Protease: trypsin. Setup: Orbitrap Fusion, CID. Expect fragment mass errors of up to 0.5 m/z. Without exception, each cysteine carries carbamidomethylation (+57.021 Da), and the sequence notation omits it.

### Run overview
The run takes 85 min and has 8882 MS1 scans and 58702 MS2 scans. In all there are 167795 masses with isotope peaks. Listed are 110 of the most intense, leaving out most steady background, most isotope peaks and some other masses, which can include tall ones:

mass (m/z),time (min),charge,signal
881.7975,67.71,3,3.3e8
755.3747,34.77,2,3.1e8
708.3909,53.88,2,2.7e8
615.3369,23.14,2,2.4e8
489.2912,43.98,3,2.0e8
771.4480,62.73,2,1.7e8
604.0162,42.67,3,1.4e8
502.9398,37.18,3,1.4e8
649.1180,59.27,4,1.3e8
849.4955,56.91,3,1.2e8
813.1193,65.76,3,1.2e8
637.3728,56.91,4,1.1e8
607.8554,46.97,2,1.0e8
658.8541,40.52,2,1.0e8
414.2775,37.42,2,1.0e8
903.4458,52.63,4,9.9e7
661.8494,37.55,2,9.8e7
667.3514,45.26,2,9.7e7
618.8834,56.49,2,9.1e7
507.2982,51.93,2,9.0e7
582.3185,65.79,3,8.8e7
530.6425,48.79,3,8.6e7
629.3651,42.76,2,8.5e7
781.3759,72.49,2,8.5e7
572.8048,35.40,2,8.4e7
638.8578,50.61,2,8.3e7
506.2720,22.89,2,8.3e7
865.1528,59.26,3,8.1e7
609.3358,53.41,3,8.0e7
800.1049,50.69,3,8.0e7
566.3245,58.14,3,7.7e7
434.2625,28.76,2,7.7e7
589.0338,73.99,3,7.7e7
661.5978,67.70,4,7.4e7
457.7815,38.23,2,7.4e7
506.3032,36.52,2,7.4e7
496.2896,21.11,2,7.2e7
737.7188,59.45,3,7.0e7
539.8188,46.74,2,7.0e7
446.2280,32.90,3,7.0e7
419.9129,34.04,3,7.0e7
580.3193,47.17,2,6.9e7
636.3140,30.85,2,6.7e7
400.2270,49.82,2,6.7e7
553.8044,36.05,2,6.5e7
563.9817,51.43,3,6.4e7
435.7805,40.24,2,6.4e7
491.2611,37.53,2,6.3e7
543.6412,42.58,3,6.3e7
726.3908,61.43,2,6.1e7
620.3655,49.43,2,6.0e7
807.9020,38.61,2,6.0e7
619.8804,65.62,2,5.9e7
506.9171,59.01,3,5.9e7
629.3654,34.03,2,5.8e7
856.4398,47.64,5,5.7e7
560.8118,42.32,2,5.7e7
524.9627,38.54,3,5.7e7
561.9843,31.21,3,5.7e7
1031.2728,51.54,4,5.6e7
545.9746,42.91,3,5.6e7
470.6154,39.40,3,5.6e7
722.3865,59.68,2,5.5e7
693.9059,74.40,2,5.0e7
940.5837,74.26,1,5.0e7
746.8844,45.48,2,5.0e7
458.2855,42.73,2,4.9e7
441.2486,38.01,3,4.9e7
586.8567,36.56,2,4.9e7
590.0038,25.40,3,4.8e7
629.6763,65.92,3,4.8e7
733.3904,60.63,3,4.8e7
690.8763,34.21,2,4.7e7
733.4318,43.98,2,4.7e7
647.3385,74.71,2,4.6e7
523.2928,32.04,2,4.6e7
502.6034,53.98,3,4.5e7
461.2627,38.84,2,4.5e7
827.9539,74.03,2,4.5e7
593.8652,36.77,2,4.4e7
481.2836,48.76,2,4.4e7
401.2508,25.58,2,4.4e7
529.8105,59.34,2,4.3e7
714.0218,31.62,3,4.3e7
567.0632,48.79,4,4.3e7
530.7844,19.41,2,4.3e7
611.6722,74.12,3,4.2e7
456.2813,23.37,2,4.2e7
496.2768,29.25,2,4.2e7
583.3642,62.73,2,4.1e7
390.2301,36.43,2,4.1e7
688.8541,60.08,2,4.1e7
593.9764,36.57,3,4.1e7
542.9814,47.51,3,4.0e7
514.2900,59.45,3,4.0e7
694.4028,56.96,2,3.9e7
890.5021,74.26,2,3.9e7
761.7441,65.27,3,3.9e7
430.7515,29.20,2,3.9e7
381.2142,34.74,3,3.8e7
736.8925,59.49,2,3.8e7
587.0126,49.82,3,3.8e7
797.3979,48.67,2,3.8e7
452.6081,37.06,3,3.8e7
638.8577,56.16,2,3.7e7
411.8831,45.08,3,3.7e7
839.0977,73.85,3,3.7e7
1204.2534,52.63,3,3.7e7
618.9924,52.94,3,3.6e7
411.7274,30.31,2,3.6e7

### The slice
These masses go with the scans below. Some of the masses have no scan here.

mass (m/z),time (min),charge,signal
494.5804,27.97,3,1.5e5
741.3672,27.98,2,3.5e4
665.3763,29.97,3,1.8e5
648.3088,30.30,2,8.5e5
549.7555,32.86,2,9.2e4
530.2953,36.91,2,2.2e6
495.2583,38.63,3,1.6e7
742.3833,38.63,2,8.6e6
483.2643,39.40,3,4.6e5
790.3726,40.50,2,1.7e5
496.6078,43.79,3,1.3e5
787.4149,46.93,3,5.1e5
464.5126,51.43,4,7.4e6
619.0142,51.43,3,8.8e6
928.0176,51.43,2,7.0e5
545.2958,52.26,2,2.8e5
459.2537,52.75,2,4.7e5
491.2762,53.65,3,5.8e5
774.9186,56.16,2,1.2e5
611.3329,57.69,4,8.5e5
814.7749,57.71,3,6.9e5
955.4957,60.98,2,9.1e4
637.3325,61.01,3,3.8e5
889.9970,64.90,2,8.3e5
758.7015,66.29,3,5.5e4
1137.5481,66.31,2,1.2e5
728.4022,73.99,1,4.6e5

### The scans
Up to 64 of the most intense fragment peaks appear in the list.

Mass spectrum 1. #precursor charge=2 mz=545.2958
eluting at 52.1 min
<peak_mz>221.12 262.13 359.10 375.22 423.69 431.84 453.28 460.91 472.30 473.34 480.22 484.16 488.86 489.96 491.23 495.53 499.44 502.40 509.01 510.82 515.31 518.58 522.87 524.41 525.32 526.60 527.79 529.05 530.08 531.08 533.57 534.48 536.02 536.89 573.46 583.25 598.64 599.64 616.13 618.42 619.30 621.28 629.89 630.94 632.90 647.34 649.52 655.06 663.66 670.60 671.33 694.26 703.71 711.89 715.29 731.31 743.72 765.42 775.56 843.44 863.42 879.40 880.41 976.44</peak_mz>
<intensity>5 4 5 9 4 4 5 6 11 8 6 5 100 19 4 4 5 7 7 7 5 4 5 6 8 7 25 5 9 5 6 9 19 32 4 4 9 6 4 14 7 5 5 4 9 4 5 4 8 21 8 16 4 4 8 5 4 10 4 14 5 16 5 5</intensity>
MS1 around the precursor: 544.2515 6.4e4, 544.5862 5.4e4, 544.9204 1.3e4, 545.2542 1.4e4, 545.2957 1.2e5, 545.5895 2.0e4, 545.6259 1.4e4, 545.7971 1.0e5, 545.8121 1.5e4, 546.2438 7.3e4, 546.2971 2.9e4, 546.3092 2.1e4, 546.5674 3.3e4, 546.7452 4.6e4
Rank 1: LPNFQDISR - confident
Annotation: 488.86 is y8²⁺, 879.40 is y7, 618.42 is y5, 472.30 is b4, 765.42 is y6, 375.22 is y3, 715.29 is b6, 619.30 is y5 isotope, 880.41 is y7 isotope, 976.44 is y8, 262.13 is y2, 583.25 is b5-NH3

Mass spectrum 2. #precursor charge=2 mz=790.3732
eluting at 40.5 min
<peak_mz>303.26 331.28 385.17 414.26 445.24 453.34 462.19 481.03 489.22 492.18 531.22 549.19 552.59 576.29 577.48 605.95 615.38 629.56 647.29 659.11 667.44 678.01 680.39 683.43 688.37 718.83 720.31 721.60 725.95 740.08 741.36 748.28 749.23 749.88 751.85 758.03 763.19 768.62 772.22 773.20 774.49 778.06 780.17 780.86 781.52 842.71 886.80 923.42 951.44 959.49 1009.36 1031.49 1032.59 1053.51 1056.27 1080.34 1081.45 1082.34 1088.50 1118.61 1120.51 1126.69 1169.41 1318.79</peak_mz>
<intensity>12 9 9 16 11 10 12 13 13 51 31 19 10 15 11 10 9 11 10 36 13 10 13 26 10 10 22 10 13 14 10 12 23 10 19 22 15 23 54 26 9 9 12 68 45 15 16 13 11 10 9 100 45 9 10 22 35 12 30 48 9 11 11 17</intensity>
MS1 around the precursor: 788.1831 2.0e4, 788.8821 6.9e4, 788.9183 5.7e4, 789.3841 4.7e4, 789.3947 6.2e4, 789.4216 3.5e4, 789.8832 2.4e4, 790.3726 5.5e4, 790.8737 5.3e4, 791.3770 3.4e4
Rank 1: TCSISPDVNNPGYR - possible; alternatively TCSLSPDVNNPGYR - possible
Annotation (first sequence): 1031.49 is y9, 780.86 is parent-H2O²⁺, 492.18 is y4, 1118.61 is y10, 1032.59 is y9 isotope, 531.22 is b5-H2O, 1088.50 is b10, 720.31 is y6, 549.19 is b5, 740.08 is y13²⁺, 462.19 is b4

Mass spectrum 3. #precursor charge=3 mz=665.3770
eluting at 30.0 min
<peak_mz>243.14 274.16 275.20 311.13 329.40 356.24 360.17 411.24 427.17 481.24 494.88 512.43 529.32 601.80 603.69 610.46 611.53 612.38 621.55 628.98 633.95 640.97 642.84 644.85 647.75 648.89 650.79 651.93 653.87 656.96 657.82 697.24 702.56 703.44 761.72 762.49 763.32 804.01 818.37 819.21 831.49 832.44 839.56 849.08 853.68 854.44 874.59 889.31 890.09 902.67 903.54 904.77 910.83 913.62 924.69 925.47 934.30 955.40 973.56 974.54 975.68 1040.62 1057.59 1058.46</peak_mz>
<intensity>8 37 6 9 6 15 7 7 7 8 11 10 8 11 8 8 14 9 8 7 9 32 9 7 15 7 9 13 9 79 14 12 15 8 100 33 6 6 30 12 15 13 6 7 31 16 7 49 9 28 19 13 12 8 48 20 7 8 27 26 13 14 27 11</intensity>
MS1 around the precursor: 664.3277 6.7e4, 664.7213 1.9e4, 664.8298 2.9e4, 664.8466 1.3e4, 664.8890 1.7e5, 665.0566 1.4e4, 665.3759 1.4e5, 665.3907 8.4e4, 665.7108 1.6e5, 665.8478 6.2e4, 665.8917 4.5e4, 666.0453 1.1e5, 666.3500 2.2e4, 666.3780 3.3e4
Rank 1: AAREGRNPQTGAALQIAAAK - likely; alternatively AAREGRNPQTGAAIQIAAAK - unlikely
Annotation (first sequence): 761.72 is b15²⁺, 889.31 is b18²⁺, 924.69 is b19²⁺, 640.97 is b13²⁺, 853.68 is b17²⁺, 818.37 is b16²⁺, 913.62 is y10, 243.14 is b5²⁺, 360.17 is y4, 411.24 is b4-NH3

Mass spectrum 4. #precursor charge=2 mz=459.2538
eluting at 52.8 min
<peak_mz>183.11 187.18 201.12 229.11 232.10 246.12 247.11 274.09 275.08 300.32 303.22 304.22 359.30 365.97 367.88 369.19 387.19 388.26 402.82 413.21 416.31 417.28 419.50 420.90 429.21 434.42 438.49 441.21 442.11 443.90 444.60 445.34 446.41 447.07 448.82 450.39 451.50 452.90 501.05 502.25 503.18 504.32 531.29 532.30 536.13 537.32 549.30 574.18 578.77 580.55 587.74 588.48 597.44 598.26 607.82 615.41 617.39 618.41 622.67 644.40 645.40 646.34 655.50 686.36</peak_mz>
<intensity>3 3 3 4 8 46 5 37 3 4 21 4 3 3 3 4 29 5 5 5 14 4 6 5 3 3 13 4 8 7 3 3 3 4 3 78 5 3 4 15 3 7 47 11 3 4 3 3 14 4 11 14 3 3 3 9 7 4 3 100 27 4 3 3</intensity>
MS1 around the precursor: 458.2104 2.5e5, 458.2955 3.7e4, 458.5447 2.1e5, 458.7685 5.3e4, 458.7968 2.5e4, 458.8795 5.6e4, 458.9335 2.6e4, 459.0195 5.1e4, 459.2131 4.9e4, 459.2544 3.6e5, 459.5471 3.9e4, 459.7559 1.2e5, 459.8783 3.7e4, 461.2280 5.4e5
Rank 1: CLLDIAGR - confident
Annotation: 644.40 is y6, 450.39 is parent-H2O²⁺, 531.29 is y5, 246.12 is a2, 274.09 is b2, 387.19 is b3, 645.40 is y6 isotope, 303.22 is y3, 502.25 is b4, 416.31 is y4, 532.30 is y5 isotope, 615.41 is b5, 232.10 is y2, 388.26 is b3 isotope, 417.28 is y4 isotope, 369.19 is b3-H2O, 503.18 is b4 isotope, 359.30 is a3, 686.36 is b6

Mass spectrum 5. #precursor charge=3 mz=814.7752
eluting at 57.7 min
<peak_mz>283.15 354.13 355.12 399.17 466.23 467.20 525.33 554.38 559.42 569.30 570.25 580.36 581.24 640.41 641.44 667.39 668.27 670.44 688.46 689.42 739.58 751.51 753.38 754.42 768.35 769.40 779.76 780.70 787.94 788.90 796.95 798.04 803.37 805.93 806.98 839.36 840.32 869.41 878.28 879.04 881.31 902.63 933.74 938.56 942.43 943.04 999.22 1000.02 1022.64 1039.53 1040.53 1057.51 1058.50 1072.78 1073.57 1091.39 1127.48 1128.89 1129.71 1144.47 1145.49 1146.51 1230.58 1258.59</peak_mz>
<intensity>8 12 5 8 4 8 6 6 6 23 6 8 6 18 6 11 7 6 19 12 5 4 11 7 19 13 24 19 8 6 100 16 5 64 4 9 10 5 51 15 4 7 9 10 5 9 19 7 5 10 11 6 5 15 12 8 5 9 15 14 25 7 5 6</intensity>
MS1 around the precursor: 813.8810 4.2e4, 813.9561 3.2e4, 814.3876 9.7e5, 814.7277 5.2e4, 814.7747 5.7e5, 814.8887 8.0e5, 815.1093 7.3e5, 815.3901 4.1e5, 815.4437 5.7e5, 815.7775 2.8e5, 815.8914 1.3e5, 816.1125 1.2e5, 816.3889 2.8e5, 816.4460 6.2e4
Rank 1: GKLFLEPGQEIYEGQLAGIHSR - confident
Annotation: 878.28 is y16²⁺, 569.30 is y5, 688.46 is b6, 999.22 is y18²⁺, 640.41 is y6, 1072.78 is y19²⁺, 753.38 is y7 or b13²⁺, 938.56 is y9, 933.74 is y17-H2O²⁺, 1091.39 is b20²⁺, 399.17 is y3, 641.44 is y6 isotope, 570.25 is y5 isotope, 670.44 is b6-H2O, 559.42 is b5, 1022.64 is b19²⁺, 1230.58 is y11

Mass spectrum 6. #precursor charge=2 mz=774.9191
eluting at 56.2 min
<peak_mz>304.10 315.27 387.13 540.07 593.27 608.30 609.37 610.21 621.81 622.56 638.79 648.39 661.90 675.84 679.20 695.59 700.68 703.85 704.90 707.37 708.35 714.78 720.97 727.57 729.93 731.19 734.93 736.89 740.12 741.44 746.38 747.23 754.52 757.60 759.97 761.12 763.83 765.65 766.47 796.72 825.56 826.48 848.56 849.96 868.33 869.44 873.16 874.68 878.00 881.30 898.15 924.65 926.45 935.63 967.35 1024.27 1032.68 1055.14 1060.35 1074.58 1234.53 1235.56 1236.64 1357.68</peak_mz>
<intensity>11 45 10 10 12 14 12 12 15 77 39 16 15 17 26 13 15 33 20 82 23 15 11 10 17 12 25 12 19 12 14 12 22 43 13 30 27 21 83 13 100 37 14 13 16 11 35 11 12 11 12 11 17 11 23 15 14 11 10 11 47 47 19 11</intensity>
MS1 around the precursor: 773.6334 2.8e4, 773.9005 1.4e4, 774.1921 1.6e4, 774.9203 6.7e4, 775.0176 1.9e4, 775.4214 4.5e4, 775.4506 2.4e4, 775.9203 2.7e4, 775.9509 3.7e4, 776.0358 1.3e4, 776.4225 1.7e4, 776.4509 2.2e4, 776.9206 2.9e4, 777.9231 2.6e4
Rank 1: AAYPSSVLM(+15.99)NAIPAK - probable
Annotation: 622.56 is y12²⁺, 1234.53 is b12, 315.27 is y3, 873.16 is y8, 703.85 is y13²⁺

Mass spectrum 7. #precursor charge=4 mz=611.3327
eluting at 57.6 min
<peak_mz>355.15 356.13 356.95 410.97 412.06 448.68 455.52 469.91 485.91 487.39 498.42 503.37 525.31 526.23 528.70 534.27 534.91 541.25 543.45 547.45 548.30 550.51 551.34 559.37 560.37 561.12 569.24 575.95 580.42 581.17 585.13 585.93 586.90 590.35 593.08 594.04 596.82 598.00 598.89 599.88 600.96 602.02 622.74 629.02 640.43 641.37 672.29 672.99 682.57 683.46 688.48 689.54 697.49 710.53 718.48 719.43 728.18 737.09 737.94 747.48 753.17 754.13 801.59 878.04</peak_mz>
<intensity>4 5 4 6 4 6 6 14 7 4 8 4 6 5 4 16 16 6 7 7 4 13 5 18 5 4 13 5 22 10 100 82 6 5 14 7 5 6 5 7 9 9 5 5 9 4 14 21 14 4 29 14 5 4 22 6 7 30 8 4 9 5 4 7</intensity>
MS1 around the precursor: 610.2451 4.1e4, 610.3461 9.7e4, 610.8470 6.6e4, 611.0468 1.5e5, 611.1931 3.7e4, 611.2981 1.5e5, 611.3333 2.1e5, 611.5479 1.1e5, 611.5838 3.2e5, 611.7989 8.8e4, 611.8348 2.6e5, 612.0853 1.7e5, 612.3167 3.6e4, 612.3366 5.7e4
The same neutral mass as scan 5, in a different charge state and at about the same time. The peaks in common include scan 5's b5, y5 and y6.
Rank 1: GKLFLEPGQEIYEGQLAGIHSR - confident
Annotation: 737.09 is y13²⁺, 688.48 is b6 or b12²⁺, 559.37 is b5, 534.27 is y10²⁺ or y14³⁺, 672.29 is y12²⁺, 469.91 is y9²⁺, 550.51 is b10²⁺, 569.24 is y5, 753.17 is b13²⁺ or y20³⁺, 640.43 is y6, 560.37 is b5 isotope, 641.37 is y6 isotope

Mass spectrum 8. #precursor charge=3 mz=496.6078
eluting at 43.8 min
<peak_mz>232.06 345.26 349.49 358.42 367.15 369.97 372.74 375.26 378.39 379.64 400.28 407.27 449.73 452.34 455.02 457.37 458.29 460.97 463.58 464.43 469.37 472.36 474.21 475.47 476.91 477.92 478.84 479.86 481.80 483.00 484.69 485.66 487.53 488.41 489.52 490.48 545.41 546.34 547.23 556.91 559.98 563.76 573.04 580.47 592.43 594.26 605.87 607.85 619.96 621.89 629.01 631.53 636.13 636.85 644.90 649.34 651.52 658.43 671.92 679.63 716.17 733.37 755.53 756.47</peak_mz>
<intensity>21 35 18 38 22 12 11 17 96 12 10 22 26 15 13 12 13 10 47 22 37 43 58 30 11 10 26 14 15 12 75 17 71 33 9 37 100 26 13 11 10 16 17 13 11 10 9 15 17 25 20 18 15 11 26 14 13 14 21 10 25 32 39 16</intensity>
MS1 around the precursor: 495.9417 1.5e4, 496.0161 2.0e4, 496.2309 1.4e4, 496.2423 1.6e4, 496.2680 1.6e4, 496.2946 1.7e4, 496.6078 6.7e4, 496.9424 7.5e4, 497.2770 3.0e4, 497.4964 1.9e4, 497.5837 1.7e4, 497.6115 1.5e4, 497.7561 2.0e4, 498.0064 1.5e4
Rank 1: QLKM(+15.99)ESPLAELGR - confident
Annotation: 545.41 is y5, 378.39 is y7²⁺, 474.21 is y4, 472.36 is b8²⁺, 755.53 is y7, 345.26 is y3, 733.37 is b6, 546.34 is y5 isotope, 367.15 is b6²⁺, 232.06 is y2, 629.01 is b11²⁺, 756.47 is y7 isotope, 658.43 is y6, 559.98 is y10²⁺

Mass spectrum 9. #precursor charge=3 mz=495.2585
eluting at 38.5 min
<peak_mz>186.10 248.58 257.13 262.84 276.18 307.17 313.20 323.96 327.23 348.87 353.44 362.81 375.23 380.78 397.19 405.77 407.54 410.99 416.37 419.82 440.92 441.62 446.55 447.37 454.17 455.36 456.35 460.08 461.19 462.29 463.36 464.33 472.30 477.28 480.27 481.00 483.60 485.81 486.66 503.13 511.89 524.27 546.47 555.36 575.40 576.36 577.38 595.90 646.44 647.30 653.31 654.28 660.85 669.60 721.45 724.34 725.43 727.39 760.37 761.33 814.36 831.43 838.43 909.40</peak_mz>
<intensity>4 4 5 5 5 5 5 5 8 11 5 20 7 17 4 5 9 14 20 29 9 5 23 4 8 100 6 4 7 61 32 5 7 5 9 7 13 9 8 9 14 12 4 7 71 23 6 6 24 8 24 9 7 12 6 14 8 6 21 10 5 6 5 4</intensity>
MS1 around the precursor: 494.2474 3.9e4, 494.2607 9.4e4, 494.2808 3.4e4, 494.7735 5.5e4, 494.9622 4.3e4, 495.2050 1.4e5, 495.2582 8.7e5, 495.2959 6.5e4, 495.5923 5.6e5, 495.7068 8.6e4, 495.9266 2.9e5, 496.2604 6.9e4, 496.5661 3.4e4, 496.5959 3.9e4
Rank 1: SHDALEANALSVEK - confident
Annotation: 455.36 is b9²⁺, 575.40 is y5, 462.29 is y4, 419.82 is b8²⁺, 646.44 is y6, 653.31 is b6, 576.36 is y5 isotope, 760.37 is y7, 416.37 is y8²⁺, 362.81 is b7²⁺, 380.78 is y7²⁺, 511.89 is b10²⁺, 724.34 is b7, 524.27 is b5, 669.60 is b13²⁺, 761.33 is y7 isotope, 654.28 is b6 isotope, 725.43 is b7 isotope, 647.30 is y6 isotope, 327.23 is b6²⁺, 481.00 is y9²⁺, 555.36 is b11²⁺, 375.23 is y3, 831.43 is y8, 838.43 is b8, 276.18 is y2, 909.40 is b9

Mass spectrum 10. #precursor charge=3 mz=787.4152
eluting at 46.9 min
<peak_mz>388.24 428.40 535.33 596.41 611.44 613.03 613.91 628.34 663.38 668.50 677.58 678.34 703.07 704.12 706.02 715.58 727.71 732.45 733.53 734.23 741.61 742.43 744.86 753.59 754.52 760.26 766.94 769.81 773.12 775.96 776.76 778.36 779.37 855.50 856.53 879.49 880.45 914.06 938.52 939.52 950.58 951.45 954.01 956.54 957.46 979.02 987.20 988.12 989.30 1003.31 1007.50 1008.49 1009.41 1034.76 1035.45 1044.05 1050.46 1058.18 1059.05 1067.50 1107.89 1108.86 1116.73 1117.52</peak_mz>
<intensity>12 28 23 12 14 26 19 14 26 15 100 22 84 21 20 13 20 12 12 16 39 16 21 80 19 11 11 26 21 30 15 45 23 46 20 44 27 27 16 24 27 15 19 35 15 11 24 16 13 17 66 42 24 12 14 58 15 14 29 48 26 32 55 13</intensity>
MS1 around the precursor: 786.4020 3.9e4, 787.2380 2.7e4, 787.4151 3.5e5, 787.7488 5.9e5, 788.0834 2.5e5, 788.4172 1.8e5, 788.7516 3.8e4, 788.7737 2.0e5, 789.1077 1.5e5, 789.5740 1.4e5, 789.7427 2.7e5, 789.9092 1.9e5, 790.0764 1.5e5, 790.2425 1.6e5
Rank 1: KVQVREDTPGNEGATGWFLQK - confident
Annotation: 677.58 is b12²⁺, 703.07 is y13²⁺, 753.59 is y14²⁺, 1007.50 is y9, 1116.73 is y20²⁺, 1067.50 is y19²⁺, 855.50 is b7, 778.36 is y6, 879.49 is y7, 1008.49 is y9 isotope, 741.61 is b14²⁺, 956.54 is b8, 428.40 is b7²⁺, 880.45 is y7 isotope, 950.58 is y8, 613.03 is b11²⁺, 939.52 is b8-NH3, 987.20 is b18²⁺, 779.37 is y6 isotope, 535.33 is y4, 706.02 is b13²⁺, 856.53 is b7 isotope, 1003.31 is y18²⁺, 938.52 is b8-H2O, 951.45 is y8 isotope, 957.46 is b8 isotope, 611.44 is b5, 388.24 is y3

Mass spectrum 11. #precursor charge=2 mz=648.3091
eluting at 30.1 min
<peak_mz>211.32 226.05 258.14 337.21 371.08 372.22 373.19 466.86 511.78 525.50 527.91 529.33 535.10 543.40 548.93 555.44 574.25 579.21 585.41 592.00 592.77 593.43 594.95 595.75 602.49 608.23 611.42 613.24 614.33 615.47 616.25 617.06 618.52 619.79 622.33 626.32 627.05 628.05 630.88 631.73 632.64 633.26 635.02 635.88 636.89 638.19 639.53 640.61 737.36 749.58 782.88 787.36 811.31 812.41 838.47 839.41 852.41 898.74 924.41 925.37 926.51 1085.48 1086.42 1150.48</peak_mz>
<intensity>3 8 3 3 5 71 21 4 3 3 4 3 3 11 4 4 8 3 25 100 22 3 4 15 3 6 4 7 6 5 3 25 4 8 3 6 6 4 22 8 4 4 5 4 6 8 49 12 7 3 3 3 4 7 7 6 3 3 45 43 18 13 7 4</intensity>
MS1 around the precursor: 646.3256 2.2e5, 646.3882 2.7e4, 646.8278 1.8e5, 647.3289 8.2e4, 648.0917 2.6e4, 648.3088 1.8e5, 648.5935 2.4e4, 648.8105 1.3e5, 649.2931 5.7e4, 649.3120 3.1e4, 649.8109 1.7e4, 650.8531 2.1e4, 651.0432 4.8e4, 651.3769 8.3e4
Rank 1: IPCSTYSDPQK - confident
Annotation: 592.00 is y10²⁺, 372.22 is y3, 639.53 is parent-H2O²⁺, 924.41 is b8, 373.19 is y3 isotope, 1085.48 is y9, 543.40 is y9²⁺, 574.25 is y5, 1086.42 is y9 isotope, 737.36 is y6, 838.47 is y7, 258.14 is y2-NH3

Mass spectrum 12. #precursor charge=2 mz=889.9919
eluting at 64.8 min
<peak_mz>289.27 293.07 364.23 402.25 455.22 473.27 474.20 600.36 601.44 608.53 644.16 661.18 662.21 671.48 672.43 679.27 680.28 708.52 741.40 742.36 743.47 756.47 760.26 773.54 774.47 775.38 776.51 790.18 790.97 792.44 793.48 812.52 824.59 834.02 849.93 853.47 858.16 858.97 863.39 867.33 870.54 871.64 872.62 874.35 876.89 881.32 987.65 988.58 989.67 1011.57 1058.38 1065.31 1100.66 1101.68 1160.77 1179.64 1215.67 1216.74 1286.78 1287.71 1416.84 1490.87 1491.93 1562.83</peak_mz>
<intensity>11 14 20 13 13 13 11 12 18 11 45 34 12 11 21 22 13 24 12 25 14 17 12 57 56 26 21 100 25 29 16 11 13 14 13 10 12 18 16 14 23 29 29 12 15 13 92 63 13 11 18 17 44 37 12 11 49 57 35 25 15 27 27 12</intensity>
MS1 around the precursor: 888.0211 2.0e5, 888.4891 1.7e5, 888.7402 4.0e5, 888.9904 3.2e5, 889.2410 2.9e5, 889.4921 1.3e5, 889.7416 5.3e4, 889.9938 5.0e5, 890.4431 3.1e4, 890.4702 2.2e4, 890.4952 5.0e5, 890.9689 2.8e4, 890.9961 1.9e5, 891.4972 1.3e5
Rank 1: SLYEADLVDTAKAIAAK - confident
Annotation: 790.18 is y15²⁺, 987.65 is y10, 988.58 is y10 isotope, 773.54 is y8, 1215.67 is y12, 644.16 is y13²⁺, 1100.66 is y11, 1101.68 is y11 isotope, 1286.78 is y13, 792.44 is b7, 1490.87 is b14, 1491.93 is b14 isotope, 1287.71 is y13 isotope, 708.52 is y14²⁺, 870.54 is y9-H2O, 679.27 is b6, 672.43 is y7, 364.23 is b3, 601.44 is y6, 756.47 is y8-NH3, 793.48 is b7 isotope, 473.27 is y5, 402.25 is y4, 289.27 is y3, 608.53 is y12²⁺

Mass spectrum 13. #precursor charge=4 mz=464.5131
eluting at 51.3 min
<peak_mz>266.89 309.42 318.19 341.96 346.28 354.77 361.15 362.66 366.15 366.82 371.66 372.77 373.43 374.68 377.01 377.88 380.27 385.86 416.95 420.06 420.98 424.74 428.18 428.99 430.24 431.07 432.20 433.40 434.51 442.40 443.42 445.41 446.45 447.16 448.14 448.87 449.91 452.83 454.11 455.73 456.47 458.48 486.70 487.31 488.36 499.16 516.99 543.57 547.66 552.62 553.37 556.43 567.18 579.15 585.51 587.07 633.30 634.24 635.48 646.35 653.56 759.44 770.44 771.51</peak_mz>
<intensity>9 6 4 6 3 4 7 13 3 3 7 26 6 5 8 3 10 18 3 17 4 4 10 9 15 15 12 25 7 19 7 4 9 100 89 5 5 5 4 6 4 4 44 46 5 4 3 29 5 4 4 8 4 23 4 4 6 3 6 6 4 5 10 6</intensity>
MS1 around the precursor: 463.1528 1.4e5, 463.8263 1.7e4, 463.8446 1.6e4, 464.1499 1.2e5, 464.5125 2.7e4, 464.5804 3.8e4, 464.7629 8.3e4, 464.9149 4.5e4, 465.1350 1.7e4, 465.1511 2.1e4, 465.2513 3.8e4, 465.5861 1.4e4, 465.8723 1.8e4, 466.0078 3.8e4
Rank 1: SLRDINALLDPDAKSAR - confident
Annotation: 486.70 is y9²⁺, 543.57 is y10²⁺, 372.77 is y7²⁺, 433.40 is b8-H2O²⁺, 579.15 is y11²⁺, 442.40 is b8²⁺, 385.86 is b7²⁺, 430.24 is y8²⁺, 362.66 is y10³⁺, 770.44 is b7, 266.89 is y5²⁺, 771.51 is b7 isotope

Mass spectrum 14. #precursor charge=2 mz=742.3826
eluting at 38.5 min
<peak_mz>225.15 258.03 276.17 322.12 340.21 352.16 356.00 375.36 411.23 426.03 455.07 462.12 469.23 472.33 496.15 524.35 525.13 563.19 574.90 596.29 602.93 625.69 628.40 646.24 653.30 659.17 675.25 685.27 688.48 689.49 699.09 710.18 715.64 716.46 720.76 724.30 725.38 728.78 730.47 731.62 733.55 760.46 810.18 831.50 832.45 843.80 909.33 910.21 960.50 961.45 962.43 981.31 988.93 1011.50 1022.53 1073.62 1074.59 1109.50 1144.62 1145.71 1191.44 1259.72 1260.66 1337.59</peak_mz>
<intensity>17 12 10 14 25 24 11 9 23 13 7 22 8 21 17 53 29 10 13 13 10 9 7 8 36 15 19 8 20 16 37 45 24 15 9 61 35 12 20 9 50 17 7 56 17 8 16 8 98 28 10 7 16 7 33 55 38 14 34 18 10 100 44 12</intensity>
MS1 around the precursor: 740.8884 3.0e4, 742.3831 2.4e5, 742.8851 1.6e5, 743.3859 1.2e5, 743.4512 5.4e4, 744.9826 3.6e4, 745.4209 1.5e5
The same neutral mass as scan 9, in a different charge state and at about the same time. Shared peaks include scan 9's b5, b6, b7, b9, y2, y3, y7 and y8.
Rank 1: SHDALEANALSVEK - confident
Annotation: 1259.72 is y12, 960.50 is y9, 724.30 is b7, 831.50 is y8, 1073.62 is y10, 524.35 is b5, 733.55 is parent-H2O²⁺, 1260.66 is y12 isotope, 1074.59 is y10 isotope, 699.09 is y13²⁺, 653.30 is b6, 725.38 is b7 isotope, 1144.62 is y11, 1022.53 is b10, 961.45 is y9 isotope, 340.21 is b3, 411.23 is b4, 1145.71 is y11 isotope, 225.15 is b2, 760.46 is y7, 832.45 is y8 isotope, 909.33 is b9, 322.12 is b3-H2O, 1109.50 is b11, 1337.59 is b13, 276.17 is y2, 375.36 is y3, 910.21 is b9 isotope, 628.40 is y6-H2O

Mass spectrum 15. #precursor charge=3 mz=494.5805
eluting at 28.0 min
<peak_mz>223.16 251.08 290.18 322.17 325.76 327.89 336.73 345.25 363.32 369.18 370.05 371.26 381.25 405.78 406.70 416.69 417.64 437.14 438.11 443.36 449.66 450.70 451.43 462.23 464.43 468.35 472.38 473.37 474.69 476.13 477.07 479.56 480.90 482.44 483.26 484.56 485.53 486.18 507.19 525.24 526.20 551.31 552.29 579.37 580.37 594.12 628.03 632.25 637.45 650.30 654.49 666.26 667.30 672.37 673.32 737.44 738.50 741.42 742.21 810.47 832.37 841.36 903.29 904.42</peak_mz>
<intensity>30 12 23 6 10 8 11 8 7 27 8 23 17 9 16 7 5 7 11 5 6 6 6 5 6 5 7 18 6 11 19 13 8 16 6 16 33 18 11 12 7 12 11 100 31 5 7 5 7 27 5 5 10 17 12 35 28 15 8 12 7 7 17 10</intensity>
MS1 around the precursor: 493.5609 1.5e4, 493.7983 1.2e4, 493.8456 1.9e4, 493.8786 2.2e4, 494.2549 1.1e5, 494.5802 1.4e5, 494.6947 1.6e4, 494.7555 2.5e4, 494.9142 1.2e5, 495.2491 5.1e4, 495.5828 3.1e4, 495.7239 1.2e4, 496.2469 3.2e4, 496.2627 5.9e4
Rank 1: HAGGTTFCAPIGHR - probable
Annotation: 579.37 is y5, 650.30 is y6, 369.18 is y3, 290.18 is y5²⁺, 672.37 is b7, 903.29 is b9, 482.44 is y4, 479.56 is y8²⁺, 810.47 is y7, 525.24 is b6, 336.73 is b7²⁺, 507.19 is b6-H2O, 325.76 is y6²⁺, 904.42 is b9 isotope, 405.78 is y7²⁺, 370.05 is y3 isotope, 327.89 is b7-H2O²⁺, 416.69 is b8²⁺, 832.37 is b8, 637.45 is y12²⁺, 483.26 is y4 isotope

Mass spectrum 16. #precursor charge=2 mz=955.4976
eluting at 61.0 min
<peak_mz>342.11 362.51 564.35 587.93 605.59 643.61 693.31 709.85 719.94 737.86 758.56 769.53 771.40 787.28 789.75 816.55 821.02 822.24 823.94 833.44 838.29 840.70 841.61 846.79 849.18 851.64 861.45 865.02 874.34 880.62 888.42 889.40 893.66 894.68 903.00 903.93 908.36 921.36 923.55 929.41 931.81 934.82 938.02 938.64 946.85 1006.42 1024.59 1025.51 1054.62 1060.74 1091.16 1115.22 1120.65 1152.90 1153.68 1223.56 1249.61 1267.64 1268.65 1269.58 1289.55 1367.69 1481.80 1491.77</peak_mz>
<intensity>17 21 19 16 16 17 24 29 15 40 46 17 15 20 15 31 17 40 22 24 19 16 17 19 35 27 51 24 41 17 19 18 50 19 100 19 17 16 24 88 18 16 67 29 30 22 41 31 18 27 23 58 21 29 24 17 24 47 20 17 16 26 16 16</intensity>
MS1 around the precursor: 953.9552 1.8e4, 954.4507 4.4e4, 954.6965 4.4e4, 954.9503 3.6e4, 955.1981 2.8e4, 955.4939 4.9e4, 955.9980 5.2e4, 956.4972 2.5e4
Rank 1: TLEEAVDKMAEYQVGVK - probable
Annotation: 893.66 is y8, 1267.64 is y11, 758.56 is b7, 1024.59 is y9, 822.24 is y7, 1025.51 is y9 isotope, 946.85 is parent-H2O²⁺, 1152.90 is y10, 693.31 is y6, 1249.61 is y11-H2O, 1268.65 is y11 isotope, 894.68 is y8 isotope, 643.61 is b6, 1491.77 is b13-NH3

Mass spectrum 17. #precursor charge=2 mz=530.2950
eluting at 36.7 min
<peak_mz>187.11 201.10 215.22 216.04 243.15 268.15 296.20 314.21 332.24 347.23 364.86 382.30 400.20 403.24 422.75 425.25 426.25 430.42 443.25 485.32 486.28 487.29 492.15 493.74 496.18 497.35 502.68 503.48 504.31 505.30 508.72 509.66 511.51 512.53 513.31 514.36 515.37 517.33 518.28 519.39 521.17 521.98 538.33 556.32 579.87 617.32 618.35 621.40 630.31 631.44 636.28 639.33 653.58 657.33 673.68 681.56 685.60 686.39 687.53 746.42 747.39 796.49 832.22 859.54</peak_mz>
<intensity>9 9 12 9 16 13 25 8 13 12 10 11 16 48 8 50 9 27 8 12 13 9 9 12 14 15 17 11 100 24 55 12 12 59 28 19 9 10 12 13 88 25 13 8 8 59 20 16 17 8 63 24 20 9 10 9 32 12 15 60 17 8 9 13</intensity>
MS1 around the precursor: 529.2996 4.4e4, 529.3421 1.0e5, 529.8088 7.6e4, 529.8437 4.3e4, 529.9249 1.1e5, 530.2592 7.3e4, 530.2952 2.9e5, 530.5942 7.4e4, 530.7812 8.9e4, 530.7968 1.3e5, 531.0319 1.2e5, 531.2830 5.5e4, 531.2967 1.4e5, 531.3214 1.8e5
Rank 1: EAIELTANAK - confident
Annotation: 504.31 is y5, 521.17 is parent-H2O²⁺, 746.42 is y7, 617.32 is y6, 425.25 is b4-H2O, 403.24 is y4, 430.42 is y8²⁺, 296.20 is b3-H2O, 639.33 is b6-H2O, 505.30 is y5 isotope, 618.35 is y6 isotope, 747.39 is y7 isotope, 859.54 is y8, 538.33 is b5-H2O, 332.24 is y3, 426.25 is b4-H2O isotope, 657.33 is b6, 201.10 is b2, 443.25 is b4, 314.21 is b3, 556.32 is b5

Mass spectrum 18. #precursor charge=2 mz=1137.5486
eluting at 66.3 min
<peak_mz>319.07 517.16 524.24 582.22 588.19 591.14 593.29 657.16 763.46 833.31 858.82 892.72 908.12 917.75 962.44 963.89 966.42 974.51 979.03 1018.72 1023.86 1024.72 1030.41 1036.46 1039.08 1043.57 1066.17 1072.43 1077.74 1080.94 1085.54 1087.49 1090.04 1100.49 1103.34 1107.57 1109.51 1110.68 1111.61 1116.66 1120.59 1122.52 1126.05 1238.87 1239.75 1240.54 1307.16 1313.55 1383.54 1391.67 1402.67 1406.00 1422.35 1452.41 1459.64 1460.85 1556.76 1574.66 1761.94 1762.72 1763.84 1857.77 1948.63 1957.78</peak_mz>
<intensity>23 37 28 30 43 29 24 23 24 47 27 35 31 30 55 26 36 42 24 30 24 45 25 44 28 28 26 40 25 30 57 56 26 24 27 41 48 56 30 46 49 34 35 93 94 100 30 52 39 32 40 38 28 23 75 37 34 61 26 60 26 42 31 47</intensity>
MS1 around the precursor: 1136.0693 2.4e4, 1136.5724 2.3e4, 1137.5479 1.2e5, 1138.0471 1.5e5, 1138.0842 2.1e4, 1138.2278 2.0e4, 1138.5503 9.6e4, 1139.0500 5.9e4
Rank 1: VVGAWSTDGYEFEGSTAVVDGK - probable
Annotation: 962.44 is y10, 1109.51 is y11, 833.31 is y9, 1036.46 is b10, 588.19 is y6, 974.51 is y18²⁺, 517.16 is y5, 582.22 is b6-H2O, 1761.94 is y17, 319.07 is y3

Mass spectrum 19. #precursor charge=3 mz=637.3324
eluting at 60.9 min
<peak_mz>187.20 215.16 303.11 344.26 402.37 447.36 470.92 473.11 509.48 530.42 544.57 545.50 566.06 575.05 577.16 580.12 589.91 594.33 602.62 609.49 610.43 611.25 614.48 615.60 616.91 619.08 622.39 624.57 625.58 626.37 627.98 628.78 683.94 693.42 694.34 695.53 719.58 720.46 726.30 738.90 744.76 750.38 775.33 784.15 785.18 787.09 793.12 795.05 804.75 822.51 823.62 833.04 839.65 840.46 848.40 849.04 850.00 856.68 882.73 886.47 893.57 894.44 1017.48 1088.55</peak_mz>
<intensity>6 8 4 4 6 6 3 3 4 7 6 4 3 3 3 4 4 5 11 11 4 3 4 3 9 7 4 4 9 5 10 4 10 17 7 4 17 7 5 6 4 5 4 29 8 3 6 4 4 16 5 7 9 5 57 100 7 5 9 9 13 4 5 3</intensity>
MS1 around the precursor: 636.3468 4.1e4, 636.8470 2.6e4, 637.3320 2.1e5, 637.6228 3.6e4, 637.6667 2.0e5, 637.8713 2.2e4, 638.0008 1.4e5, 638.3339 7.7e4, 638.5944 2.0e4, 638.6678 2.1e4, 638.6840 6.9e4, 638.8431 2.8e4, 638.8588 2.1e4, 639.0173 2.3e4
Same neutral mass as scan 16, in a different charge state and at about the same time. Recurring here: scan 16's y6, y7 and y8.
Rank 1: TLEEAVDKMAEYQVGVK - confident
Annotation: 848.40 is y15²⁺, 784.15 is y14²⁺, 693.42 is y6, 719.58 is y13²⁺, 822.51 is y7, 893.57 is y8, 609.49 is b11²⁺, 683.94 is y12²⁺, 882.73 is b16²⁺, 625.58 is y11-H2O²⁺, 886.47 is b8, 839.65 is y15-H2O²⁺, 215.16 is b2, 833.04 is b15²⁺, 530.42 is y5, 694.34 is y6 isotope, 187.20 is a2, 447.36 is y8²⁺, 402.37 is y4, 1017.48 is b9, 823.62 is y7 isotope, 344.26 is b3, 509.48 is b9²⁺, 894.44 is y8 isotope, 1088.55 is b10

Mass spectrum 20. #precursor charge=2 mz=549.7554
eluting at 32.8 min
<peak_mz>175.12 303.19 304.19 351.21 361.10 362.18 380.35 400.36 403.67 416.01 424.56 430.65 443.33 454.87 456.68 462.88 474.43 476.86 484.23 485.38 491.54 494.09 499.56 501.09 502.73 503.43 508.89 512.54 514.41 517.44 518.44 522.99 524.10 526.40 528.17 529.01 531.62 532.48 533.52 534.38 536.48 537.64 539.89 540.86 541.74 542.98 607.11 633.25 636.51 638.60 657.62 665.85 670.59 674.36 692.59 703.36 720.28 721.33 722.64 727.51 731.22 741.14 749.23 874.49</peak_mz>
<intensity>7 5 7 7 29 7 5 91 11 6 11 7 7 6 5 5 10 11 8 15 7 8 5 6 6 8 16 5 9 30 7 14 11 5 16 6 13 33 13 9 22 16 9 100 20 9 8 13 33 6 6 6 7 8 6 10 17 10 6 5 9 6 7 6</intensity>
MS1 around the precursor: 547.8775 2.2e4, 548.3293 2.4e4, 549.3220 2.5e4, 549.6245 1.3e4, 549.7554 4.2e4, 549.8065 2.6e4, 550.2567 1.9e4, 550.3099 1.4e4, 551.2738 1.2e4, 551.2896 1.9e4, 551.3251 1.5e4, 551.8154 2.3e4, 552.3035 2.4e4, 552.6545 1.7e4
Rank 1: no confident match

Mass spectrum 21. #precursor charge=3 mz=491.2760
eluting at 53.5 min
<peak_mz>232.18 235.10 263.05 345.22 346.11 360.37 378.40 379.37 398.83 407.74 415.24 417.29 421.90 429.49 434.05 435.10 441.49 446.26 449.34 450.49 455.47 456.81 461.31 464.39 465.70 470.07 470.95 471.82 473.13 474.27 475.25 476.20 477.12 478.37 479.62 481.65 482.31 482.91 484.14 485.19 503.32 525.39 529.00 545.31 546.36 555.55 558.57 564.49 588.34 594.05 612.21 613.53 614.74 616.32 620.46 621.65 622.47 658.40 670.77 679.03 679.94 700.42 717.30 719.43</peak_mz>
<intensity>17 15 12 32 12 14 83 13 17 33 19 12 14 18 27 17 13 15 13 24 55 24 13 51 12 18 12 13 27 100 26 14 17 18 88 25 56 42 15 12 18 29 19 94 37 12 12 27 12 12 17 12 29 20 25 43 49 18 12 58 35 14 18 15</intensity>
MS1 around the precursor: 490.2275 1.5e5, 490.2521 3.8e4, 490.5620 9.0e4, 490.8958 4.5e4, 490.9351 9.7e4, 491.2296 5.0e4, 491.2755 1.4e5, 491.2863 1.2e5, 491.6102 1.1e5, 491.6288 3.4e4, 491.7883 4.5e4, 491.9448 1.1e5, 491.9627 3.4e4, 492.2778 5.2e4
Against scan 8, the neutral mass is about 16.00 Da lighter. Recurring here: that scan's y2, y3, y4, y5, y6 and y7²⁺. Shifted by that mass, divided by the ion's charge: scan 8's b6 to 717.30, b8²⁺ to 464.39.
Rank 1: QLKMESPLAELGR - confident
Annotation: 474.27 is y4, 545.31 is y5, 378.40 is y7²⁺, 464.39 is b8²⁺, 546.36 is y5 isotope, 407.74 is b7²⁺, 345.22 is y3, 564.49 is b10²⁺, 475.25 is y4 isotope, 658.40 is y6, 717.30 is b6, 232.18 is y2, 421.90 is y8²⁺

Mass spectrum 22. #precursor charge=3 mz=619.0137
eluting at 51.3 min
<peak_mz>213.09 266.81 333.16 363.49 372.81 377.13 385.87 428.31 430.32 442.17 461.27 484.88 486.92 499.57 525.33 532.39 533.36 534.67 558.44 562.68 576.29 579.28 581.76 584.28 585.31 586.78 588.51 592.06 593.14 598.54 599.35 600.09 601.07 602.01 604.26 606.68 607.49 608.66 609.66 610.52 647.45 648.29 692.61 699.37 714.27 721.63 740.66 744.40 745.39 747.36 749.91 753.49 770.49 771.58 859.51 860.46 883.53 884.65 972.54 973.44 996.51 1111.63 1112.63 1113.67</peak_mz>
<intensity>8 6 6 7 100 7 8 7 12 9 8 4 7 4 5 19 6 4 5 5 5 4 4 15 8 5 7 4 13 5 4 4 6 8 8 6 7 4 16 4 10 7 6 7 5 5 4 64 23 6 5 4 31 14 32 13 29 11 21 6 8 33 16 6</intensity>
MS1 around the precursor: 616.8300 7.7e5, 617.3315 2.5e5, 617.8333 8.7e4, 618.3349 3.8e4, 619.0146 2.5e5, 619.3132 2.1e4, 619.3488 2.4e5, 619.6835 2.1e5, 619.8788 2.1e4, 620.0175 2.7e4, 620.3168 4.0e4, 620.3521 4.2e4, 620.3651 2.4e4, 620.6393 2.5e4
The same neutral mass as scan 13, in a different charge state and at about the same time. Recurring here: that scan's b7, b7²⁺, b8²⁺, y7²⁺, y8²⁺ and y9²⁺.
Rank 1: SLRDINALLDPDAKSAR - confident
Annotation: 372.81 is y7²⁺, 744.40 is y7, 1111.63 is b10, 859.51 is y8, 770.49 is b7, 883.53 is b8, 745.39 is y7 isotope, 972.54 is y9, 532.39 is y5, 1112.63 is b10 isotope, 771.58 is b7 isotope, 860.46 is y8 isotope, 430.32 is y8²⁺, 647.45 is y6, 442.17 is b8²⁺, 385.87 is b7²⁺, 996.51 is b9, 461.27 is y4, 486.92 is y9²⁺, 699.37 is b6, 333.16 is y3, 973.44 is y9 isotope, 692.61 is y13²⁺, 533.36 is y5 isotope, 749.91 is y14²⁺

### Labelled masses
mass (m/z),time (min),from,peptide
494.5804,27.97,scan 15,HAGGTTFCAPIGHR
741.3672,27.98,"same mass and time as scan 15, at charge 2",HAGGTTFCAPIGHR
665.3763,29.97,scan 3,AAREGRNPQTGAALQIAAAK (I or L uncertain)
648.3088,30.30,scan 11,IPCSTYSDPQK
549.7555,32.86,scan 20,unassigned
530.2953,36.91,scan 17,EAIELTANAK
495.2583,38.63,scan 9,SHDALEANALSVEK
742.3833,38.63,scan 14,SHDALEANALSVEK
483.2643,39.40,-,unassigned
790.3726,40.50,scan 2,TCSISPDVNNPGYR (I or L uncertain)
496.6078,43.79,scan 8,QLKM(+15.99)ESPLAELGR
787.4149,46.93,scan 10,KVQVREDTPGNEGATGWFLQK
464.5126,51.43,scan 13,SLRDINALLDPDAKSAR
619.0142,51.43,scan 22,SLRDINALLDPDAKSAR
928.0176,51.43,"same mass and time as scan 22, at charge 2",SLRDINALLDPDAKSAR
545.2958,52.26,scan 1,LPNFQDISR
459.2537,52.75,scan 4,CLLDIAGR
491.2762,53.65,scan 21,QLKMESPLAELGR
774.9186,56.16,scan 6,AAYPSSVLM(+15.99)NAIPAK
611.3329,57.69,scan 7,GKLFLEPGQEIYEGQLAGIHSR
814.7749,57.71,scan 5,GKLFLEPGQEIYEGQLAGIHSR
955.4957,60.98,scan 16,TLEEAVDKMAEYQVGVK
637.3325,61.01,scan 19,TLEEAVDKMAEYQVGVK
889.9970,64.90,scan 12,SLYEADLVDTAKAIAAK
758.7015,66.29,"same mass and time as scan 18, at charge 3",VVGAWSTDGYEFEGSTAVVDGK
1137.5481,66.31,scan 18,VVGAWSTDGYEFEGSTAVVDGK
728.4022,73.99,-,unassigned